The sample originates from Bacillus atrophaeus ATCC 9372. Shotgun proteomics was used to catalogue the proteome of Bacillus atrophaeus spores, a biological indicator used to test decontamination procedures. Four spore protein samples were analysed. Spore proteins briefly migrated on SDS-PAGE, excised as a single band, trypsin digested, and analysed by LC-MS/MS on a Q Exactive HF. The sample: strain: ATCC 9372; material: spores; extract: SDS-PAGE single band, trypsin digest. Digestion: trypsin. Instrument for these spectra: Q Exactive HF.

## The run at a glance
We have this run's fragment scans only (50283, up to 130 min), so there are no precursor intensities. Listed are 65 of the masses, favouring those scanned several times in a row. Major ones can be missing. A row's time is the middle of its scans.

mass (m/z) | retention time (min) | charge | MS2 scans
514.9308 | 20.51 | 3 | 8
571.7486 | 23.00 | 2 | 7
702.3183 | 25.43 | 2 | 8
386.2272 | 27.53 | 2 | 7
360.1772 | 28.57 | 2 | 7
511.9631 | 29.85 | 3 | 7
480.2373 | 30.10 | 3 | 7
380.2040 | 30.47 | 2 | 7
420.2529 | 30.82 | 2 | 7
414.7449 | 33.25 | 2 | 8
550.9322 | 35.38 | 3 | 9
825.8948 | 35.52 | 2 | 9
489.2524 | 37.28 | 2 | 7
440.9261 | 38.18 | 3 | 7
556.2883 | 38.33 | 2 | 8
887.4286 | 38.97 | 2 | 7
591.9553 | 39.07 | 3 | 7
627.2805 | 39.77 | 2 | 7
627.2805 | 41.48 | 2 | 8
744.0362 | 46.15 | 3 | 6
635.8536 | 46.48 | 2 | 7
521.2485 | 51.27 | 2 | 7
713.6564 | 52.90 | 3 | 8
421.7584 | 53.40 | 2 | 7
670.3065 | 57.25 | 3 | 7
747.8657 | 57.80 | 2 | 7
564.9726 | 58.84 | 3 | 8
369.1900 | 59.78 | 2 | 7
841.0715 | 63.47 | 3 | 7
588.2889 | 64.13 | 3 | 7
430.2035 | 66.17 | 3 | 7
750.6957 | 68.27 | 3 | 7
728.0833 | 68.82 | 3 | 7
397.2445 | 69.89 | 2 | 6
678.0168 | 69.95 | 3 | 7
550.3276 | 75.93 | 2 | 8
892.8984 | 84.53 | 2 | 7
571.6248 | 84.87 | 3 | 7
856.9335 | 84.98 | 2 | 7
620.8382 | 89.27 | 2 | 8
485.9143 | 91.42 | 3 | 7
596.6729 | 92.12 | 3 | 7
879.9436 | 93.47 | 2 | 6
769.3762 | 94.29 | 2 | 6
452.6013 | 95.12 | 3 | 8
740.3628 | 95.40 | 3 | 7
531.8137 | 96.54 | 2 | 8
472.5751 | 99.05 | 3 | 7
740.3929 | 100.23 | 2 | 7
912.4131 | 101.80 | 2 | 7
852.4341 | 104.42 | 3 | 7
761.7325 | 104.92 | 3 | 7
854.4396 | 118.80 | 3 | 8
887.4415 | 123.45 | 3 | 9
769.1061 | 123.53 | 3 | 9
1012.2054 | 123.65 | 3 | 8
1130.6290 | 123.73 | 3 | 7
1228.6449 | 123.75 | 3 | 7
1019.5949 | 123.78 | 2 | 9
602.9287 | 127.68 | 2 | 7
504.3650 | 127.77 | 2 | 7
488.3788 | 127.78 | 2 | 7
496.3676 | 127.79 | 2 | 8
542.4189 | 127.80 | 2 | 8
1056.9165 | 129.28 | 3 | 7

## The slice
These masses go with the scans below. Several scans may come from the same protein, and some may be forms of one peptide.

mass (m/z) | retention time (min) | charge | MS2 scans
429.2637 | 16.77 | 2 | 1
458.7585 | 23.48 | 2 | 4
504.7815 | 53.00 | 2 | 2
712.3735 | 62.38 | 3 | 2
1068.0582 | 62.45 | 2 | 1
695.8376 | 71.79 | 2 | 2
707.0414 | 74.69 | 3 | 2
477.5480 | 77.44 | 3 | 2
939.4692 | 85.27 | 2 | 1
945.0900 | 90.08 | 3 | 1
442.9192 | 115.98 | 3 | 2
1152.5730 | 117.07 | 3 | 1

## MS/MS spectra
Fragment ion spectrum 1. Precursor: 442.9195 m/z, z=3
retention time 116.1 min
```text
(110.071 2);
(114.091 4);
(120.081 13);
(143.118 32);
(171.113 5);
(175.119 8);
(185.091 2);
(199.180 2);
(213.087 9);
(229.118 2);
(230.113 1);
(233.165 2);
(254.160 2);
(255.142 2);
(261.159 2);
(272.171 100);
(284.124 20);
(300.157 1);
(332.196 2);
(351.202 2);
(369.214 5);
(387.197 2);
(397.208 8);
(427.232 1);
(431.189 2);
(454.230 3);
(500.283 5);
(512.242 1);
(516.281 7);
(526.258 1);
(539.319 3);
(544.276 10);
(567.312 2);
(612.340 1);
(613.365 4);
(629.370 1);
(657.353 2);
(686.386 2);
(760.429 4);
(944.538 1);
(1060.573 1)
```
Rank 1: GLPDALFIIDPR
Posterior probability: 99%
From: Small ribosomal subunit protein uS2 (rpsB, A0ABM5LWD6)
Labelled peaks:
* 272.171 = y2
* 143.118 = a2
* 284.124 = int. PDA
* 120.081 = imm. F
* 544.276 = int. PDALF
* 213.087 = int. PD
* 397.208 = int. LPDA
* 175.119 = y1
* 500.283 = y4
* 171.113 = b2
* 613.365 = y5
* 760.429 = y6
* 539.319 = a6
* 454.230 = b5
* 567.312 = b6
* 387.197 = y3
* 233.165 = int. LF-CO
* 332.196 = int. ALF
* 255.142 = y2-NH3
* 229.118 = int. ID
* 254.160 = y2-H2O
* 261.159 = int. LF
* 185.091 = int. PD-CO
* 300.157 = int. DAL

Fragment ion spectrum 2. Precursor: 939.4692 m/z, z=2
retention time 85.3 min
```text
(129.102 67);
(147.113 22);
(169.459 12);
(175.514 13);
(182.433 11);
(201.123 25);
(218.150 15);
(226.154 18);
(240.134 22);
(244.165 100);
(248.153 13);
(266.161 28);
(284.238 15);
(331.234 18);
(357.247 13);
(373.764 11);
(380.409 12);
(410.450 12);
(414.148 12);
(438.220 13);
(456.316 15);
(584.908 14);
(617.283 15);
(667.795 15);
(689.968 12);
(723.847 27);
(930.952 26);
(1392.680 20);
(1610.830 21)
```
Rank 1: DIEKMQENGTFEVLPK
Posterior probability: 90%
From: Small ribosomal subunit protein uS2 (rpsB, A0ABM5LWD6)
Labelled peaks:
* 244.165 = y2
* 129.102 = y1-H2O
* 930.952 = parent-NH3++
* 201.123 = a2
* 147.113 = y1
* 1392.680 = y12
* 226.154 = y2-H2O
* 456.316 = y4
* 357.247 = y3

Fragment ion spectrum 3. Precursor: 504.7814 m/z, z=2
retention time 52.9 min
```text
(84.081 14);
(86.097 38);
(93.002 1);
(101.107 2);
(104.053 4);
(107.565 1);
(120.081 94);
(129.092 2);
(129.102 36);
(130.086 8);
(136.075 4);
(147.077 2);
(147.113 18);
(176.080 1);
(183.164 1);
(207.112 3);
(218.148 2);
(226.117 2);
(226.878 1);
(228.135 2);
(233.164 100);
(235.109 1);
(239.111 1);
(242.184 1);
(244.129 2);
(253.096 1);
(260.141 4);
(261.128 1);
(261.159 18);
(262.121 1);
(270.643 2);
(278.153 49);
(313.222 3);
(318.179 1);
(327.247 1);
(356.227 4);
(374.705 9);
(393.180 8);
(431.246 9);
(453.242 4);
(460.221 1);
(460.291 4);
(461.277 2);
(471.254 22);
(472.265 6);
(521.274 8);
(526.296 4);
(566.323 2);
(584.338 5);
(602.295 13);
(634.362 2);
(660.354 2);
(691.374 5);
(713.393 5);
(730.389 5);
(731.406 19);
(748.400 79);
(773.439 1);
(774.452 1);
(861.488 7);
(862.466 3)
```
Rank 1: FLGGIKDMK
Posterior probability: 99%
From: Small ribosomal subunit protein uS2 (rpsB, A0ABM5LWD6)
Labelled peaks:
* 233.164 = a2
* 120.081 = imm. F
* 748.400 = y7
* 278.153 = y2
* 86.097 = imm. L/I
* 129.102 = y1-H2O
* 731.406 = b7
* 147.113 = y1
* 261.159 = b2
* 84.081 = imm. K-NH3
* 431.246 = y8++
* 374.705 = y7++
* 393.180 = y3
* 521.274 = y4
* 130.086 = y1-NH3
* 861.488 = y8
* 713.393 = b7-H2O
* 691.374 = y6
* 730.389 = y7-H2O
* 104.053 = imm. M
* 260.141 = y2-H2O
* 356.227 = int. GGIK
* 228.135 = int. LGG
* 101.107 = imm. K
* 244.129 = int. KD
* 634.362 = y5
* 318.179 = b3
* 261.128 = y2-NH3
* 242.184 = int. IK

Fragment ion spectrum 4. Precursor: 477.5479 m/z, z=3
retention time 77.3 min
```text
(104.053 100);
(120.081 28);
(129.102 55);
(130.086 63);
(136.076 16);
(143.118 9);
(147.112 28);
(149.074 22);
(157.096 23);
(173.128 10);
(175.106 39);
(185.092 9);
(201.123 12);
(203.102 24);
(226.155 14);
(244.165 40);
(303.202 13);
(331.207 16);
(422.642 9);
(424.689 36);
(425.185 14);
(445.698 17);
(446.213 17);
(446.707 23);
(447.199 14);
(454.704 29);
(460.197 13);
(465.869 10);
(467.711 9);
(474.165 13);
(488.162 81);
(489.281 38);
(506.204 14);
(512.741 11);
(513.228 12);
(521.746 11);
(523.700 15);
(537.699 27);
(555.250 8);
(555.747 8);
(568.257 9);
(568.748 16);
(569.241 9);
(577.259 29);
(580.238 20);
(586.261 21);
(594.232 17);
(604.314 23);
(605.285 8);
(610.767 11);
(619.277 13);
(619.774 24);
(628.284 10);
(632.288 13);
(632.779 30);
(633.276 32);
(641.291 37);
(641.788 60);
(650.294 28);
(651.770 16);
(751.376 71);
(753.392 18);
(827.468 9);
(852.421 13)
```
Rank 1: MQENGTFEVLPK with a calcium ion in place of two protons (+37.947 Da) (unlocalised)
Posterior probability: 40%
From: Small ribosomal subunit protein uS2 (rpsB, A0ABM5LWD6), if the peptide is right
Labelled peaks:
* 104.053 = imm. M
* 130.086 = y1-NH3
* 641.788 = y11-NH3++
* 129.102 = y1-H2O
* 244.165 = y2
* 641.291 = y11-H2O++
* 577.259 = y10-H2O++
* 650.294 = y11++
* 120.081 = imm. F
* 147.112 = y1
* 586.261 = y10++
* 226.155 = y2-H2O
* 513.228 = y9-NH3++
* 512.741 = y9-H2O++
* 521.746 = y9++

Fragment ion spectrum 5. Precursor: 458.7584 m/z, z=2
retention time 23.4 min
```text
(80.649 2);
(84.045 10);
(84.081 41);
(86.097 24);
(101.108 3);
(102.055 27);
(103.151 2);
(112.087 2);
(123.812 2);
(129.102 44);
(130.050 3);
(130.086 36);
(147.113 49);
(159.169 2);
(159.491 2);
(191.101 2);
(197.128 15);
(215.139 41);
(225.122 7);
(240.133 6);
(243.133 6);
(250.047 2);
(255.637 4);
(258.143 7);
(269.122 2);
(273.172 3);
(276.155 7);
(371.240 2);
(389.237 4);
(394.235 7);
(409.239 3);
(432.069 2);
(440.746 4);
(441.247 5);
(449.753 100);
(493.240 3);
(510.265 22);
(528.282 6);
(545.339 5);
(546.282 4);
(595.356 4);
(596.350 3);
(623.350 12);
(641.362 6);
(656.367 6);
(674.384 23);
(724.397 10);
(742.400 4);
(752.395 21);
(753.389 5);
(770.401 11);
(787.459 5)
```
Rank 1: ELERLEK
Posterior probability: 99%
From: Small ribosomal subunit protein uS2 (rpsB, A0ABM5LWD6)
Labelled peaks:
* 449.753 = parent-H2O++
* 147.113 = y1
* 129.102 = y1-H2O
* 215.139 = a2
* 84.081 = imm. K-NH3
* 130.086 = y1-NH3
* 102.055 = a1
* 86.097 = imm. L/I
* 674.384 = y5
* 510.265 = b4-H2O
* 752.395 = b6-H2O
* 623.350 = b5-H2O
* 770.401 = b6
* 84.045 = imm. E-H2O
* 276.155 = y2
* 225.122 = b2-H2O
* 394.235 = y6++
* 258.143 = y2-H2O
* 641.362 = b5
* 243.133 = b2
* 656.367 = y5-H2O
* 528.282 = b4
* 545.339 = y4
* 787.459 = y6
* 753.389 = b6-NH3
* 255.637 = b4-H2O++
* 389.237 = y3
* 101.108 = imm. K
* 273.172 = y4++
* 112.087 = imm. R-NH3

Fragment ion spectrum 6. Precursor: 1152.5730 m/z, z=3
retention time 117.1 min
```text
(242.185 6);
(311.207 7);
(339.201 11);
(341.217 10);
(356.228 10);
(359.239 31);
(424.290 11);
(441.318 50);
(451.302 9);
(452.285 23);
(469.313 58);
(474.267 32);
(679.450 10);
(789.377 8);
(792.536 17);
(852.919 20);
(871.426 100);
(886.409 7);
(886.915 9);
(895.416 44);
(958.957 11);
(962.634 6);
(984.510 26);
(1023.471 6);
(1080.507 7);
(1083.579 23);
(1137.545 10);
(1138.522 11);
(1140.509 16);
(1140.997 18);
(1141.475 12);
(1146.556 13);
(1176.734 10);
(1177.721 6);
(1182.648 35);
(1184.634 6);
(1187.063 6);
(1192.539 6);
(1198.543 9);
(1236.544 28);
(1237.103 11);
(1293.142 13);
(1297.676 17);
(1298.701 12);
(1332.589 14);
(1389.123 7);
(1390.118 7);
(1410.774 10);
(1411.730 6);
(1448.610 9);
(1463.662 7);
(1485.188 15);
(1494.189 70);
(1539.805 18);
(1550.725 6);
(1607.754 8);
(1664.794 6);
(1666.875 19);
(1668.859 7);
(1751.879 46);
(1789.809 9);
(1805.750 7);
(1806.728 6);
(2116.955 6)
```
Rank 1: KLNIPIIGIVDTNC(+57.02)DPDEIDVVIPANDDAIR and a calcium ion in place of two protons (+37.947 Da), position not fixed by the fragments
Posterior probability: 90%
From: Small ribosomal subunit protein uS2 (rpsB, A0ABM5LWD6)
Labelled peaks:
* 871.426 = y8
* 1494.189 = y27++
* 469.313 = b4
* 441.318 = a4
* 895.416 = y16++
* 1182.648 = y11
* 474.267 = y4
* 359.239 = y3
* 984.510 = y9
* 452.285 = b4-NH3
* 1083.579 = y10
* 1666.875 = b15
* 1539.805 = y14
* 1297.676 = y12
* 792.536 = b7
* 1485.188 = y27-H2O++
* 1332.589 = y24++
* 1293.142 = b23++
* 1146.556 = parent-H2O+++
* 339.201 = b3-NH3
* 958.957 = b17++
* 679.450 = b6
* 1137.545 = b20++
* 341.217 = int. LNI
* 1176.734 = b11
* 356.228 = b3
* 1410.774 = y13
* 886.915 = y16-NH3++
* 451.302 = b4-H2O
* 1789.809 = y16
* 1607.754 = y29++
* 886.409 = y16-H2O++
* 1389.123 = y25++
* 1550.725 = y28++
* 962.634 = b9
* 1023.471 = b18++
* 1187.063 = b21++
* 242.185 = b2

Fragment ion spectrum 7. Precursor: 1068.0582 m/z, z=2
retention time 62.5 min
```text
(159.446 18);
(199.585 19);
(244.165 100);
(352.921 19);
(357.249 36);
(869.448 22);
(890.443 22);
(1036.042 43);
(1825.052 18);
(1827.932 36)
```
Rank 1: LKDIEKM(+15.99)QENGTFEVLPK
Posterior probability: 60%
From: Small ribosomal subunit protein uS2 (rpsB, A0ABM5LWD6), if the peptide is right
Labelled peaks:
* 244.165 = y2
* 357.249 = y3

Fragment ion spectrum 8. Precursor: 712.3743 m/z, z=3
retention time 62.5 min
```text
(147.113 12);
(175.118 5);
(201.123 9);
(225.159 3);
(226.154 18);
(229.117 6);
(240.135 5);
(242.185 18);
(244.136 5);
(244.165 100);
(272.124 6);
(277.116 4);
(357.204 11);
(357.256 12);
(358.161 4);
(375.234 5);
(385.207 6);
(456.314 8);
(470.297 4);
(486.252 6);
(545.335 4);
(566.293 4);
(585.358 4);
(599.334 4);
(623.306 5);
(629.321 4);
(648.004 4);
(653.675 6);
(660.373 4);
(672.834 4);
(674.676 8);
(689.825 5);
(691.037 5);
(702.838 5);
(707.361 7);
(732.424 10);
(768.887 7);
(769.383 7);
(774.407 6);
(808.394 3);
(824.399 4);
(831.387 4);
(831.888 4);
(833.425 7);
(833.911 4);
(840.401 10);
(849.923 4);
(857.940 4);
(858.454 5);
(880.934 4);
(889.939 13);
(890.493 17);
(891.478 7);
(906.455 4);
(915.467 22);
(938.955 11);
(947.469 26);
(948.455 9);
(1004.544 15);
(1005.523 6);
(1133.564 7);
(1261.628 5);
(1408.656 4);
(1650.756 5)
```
Against scan 2, the neutral mass is about 257.18 Da heavier. The peaks in common include scan 2's y1, y2, y3 and y4.
Rank 1: LKDIEKM(+15.99)QENGTFEVLPK
Posterior probability: 99%
From: Small ribosomal subunit protein uS2 (rpsB, A0ABM5LWD6)
Labelled peaks:
* 244.165 = y2
* 947.469 = y16++
* 915.467 = y16-CH4SO++
* 242.185 = b2
* 226.154 = y2-H2O
* 890.493 = y8
* 1004.544 = y9
* 889.939 = b15++
* 147.113 = y1
* 357.256 = y3
* 938.955 = y16-NH3++
* 840.401 = b14++
* 732.424 = y6
* 201.123 = int. DI-CO
* 674.676 = y17+++
* 456.314 = y4
* 1133.564 = y10
* 769.383 = y13++ M+1
* 768.887 = y13++
* 833.425 = y14++
* 229.117 = int. DI
* 486.252 = int. KDIE
* 623.306 = b10++
* 1261.628 = y11
* 691.037 = parent-CH4SO+++
* 585.358 = y5
* 831.888 = b14-NH3++
* 824.399 = y14-H2O++
* 1408.656 = y12
* 358.161 = int. DIE
* 599.334 = b5
* 831.387 = b14-H2O++
* 470.297 = b4
* 880.934 = b15-H2O++
* 566.293 = b9++
* 277.116 = int. FE
* 225.159 = b2-NH3

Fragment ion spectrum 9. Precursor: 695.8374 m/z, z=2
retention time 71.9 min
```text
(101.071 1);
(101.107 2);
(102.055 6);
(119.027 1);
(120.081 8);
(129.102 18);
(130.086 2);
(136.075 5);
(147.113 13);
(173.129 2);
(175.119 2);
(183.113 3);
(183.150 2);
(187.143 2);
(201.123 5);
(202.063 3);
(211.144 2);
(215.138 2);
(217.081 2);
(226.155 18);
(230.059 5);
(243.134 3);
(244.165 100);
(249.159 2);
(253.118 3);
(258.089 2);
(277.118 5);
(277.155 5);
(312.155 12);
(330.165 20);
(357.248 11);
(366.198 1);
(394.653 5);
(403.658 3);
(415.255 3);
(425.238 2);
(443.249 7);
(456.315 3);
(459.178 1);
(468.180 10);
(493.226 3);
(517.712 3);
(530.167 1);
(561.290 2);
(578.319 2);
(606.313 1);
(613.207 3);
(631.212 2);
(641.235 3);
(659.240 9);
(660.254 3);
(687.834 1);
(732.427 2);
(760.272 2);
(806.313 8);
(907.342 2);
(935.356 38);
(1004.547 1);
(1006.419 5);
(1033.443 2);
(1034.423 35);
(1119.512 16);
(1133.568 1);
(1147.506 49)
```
Against scan 8, this peptide measures about 744.44 Da lighter. Recurring here: scan 8's y1, y2, y3, y4, y6 and y9.
Rank 1: M(+15.99)QE(-18.01)NGTFEVLPK
Posterior probability: 60%
From: Small ribosomal subunit protein uS2 (rpsB, A0ABM5LWD6), if the peptide is right
Labelled peaks:
* 244.165 = y2
* 1147.506 = b10
* 935.356 = b8
* 1034.423 = b9
* 129.102 = y1-H2O
* 226.155 = y2-H2O
* 1119.512 = a10
* 147.113 = y1
* 357.248 = y3
* 659.240 = b6
* 806.313 = b7
* 120.081 = imm. F
* 102.055 = imm. E
* 277.118 = int. FE
* 456.315 = y4
* 641.235 = b6-H2O
* 101.107 = imm. K
* 130.086 = y1-NH3
* 258.089 = b2-H2O
* 183.150 = int. LP-CO
* 211.144 = int. LP
* 732.427 = y6
* 1004.547 = y9
* 101.071 = imm. Q

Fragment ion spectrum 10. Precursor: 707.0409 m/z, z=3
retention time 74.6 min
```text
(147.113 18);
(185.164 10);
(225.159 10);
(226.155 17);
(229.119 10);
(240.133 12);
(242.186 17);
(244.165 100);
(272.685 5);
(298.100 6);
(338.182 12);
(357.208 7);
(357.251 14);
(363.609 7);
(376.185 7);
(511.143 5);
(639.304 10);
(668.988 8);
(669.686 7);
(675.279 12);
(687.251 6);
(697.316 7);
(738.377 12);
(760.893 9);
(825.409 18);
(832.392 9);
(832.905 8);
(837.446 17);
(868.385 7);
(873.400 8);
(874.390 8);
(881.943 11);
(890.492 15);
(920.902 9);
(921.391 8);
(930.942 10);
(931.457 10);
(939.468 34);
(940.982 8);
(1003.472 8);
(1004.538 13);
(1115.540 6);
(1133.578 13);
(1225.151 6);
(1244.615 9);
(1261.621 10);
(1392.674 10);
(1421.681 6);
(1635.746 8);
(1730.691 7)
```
Against scan 8, this peptide measures about 16.00 Da lighter. Shared peaks include that scan's b2, y1, y2, y3, y8, y9, y10 and y11. Shifted by that mass, divided by the ion's charge: scan 8's b14++ to 832.392, b15++ to 881.943, y12 to 1392.674, y13++ to 760.893, y14++ to 825.409.
Rank 1: LKDIEKMQENGTFEVLPK
Posterior probability: 99%
From: Small ribosomal subunit protein uS2 (rpsB, A0ABM5LWD6)
Labelled peaks:
* 244.165 = y2
* 939.468 = y16++
* 147.113 = y1
* 825.409 = y14++
* 226.155 = y2-H2O
* 242.186 = b2
* 890.492 = y8
* 357.251 = y3
* 1133.578 = y10
* 1004.538 = y9
* 881.943 = b15++
* 1261.621 = y11
* 930.942 = y16-NH3++
* 1392.674 = y12
* 229.119 = int. DI
* 225.159 = b2-NH3
* 1244.615 = y11-NH3
* 760.893 = y13++
* 832.392 = b14++
* 376.185 = int. FEV
* 357.208 = b3

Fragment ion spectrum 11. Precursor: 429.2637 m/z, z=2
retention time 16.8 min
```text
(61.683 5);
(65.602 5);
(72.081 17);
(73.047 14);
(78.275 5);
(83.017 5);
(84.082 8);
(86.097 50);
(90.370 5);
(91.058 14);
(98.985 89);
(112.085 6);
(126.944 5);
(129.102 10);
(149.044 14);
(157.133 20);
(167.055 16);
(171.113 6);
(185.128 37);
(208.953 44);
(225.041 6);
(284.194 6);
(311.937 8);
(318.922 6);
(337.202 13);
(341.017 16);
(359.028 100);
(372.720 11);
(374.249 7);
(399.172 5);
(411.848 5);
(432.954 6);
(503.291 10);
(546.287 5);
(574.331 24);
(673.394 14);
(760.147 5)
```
Rank 1: IAVAEARK
Posterior probability: 99%
From: Small ribosomal subunit protein uS2 (rpsB, A0ABM5LWD6)
Labelled peaks:
* 86.097 = imm. L/I
* 185.128 = b2
* 574.331 = y5
* 157.133 = a2
* 72.081 = imm. V
* 673.394 = y6
* 337.202 = y6++
* 372.720 = y7++
* 503.291 = y4
* 129.102 = y1-H2O
* 84.082 = imm. K-NH3
* 374.249 = y3
* 284.194 = b3
* 112.085 = imm. R-NH3

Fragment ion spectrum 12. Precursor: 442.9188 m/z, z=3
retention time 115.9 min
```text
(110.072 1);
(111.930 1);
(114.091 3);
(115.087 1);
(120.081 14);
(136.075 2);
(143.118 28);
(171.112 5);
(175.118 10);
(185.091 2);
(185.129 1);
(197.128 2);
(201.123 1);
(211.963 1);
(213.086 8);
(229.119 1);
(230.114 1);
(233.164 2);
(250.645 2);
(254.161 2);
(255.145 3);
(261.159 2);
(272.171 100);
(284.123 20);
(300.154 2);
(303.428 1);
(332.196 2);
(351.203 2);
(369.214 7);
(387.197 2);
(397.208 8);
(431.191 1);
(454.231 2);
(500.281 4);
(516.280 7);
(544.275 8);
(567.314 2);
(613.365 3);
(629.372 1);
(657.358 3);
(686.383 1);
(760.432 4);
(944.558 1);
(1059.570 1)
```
Same precursor as scan 1 and at about the same time. Shared peaks include that scan's b5, b6, y1, y2, y3, y4, y5 and y6.
Rank 1: GLPDALFIIDPR
Posterior probability: 99%
From: Small ribosomal subunit protein uS2 (rpsB, A0ABM5LWD6)
Labelled peaks:
* 272.171 = y2
* 143.118 = a2
* 284.123 = int. PDA
* 120.081 = imm. F
* 175.118 = y1
* 397.208 = int. LPDA
* 213.086 = int. PD
* 544.275 = int. PDALF
* 171.112 = b2
* 760.432 = y6
* 500.281 = y4
* 255.145 = y2-NH3
* 613.365 = y5
* 657.358 = int. PDALFI
* 261.159 = int. LF
* 332.196 = int. ALF
* 233.164 = int. LF-CO
* 300.154 = int. DAL
* 185.091 = int. PD-CO
* 567.314 = b6
* 250.645 = y4++
* 387.197 = y3
* 254.161 = y2-H2O
* 454.231 = b5
* 201.123 = int. ID-CO
* 229.119 = int. ID
* 1059.570 = y9
* 944.558 = y8
* 185.129 = int. AL

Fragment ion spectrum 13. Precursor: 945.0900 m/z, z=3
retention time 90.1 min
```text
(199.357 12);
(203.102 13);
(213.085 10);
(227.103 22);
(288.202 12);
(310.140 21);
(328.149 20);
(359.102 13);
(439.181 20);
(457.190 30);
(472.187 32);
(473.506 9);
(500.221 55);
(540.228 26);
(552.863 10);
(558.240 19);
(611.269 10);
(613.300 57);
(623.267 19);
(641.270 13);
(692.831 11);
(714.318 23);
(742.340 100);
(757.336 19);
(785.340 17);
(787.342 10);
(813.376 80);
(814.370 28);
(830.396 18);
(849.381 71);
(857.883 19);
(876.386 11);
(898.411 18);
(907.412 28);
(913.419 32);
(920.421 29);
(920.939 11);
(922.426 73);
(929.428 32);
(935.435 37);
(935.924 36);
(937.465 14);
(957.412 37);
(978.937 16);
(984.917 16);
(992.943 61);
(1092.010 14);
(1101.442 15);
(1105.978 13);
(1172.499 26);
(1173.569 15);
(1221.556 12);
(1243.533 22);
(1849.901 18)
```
Rank 1: M(+15.99)AD(-18.01)AILEAKQGEEEAEEAAPETETTTA
Posterior probability: 35%
From: Small ribosomal subunit protein uS2 (rpsB, A0ABM5LWD6), if the peptide is right
Labelled peaks:
* 742.340 = b7
* 813.376 = b8
* 849.381 = y8
* 992.943 = b19++
* 613.300 = b6
* 500.221 = b5
* 957.412 = b18++
* 457.190 = int. PETE
* 920.421 = y9
* 310.140 = int. PET-H2O
* 328.149 = int. PET
* 757.336 = b14++
* 558.240 = int. PETET
* 1105.978 = b21++
* 692.831 = b13++

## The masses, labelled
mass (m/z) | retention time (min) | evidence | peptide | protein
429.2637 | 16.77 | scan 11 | IAVAEARK | rpsB
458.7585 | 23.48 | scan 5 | ELERLEK | rpsB
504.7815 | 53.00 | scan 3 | FLGGIKDMK | rpsB
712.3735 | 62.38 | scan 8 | LKDIEKM(+15.99)QENGTFEVLPK | rpsB
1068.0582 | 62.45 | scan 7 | LKDIEKM(+15.99)QENGTFEVLPK (uncertain) | rpsB, if the peptide is right
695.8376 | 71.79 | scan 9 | M(+15.99)QE(-18.01)NGTFEVLPK (uncertain) | rpsB, if the peptide is right
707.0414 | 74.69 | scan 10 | LKDIEKMQENGTFEVLPK | rpsB
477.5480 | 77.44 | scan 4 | MQENGTFEVLPK plus a calcium ion in place of two protons (+37.947 Da), site not determined (only a guess) | rpsB, if the peptide is right
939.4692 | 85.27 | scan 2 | DIEKMQENGTFEVLPK | rpsB
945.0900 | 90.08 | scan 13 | M(+15.99)AD(-18.01)AILEAKQGEEEAEEAAPETETTTA (only a guess) | rpsB, if the peptide is right
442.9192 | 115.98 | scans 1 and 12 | GLPDALFIIDPR | rpsB
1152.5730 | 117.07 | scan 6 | KLNIPIIGIVDTNC(+57.02)DPDEIDVVIPANDDAIR plus a calcium ion in place of two protons (+37.947 Da), site not determined | rpsB

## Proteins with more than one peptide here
- Scans 1, 2, 3, 5, 6, 8, 10, 11 and 12: 7 peptides of Small ribosomal subunit protein uS2 (rpsB, A0ABM5LWD6). These scans cover residues 114-131, 140-167 and 171-208 of its 243 residues. Scans 4, 7, 9 and 13 may belong here too.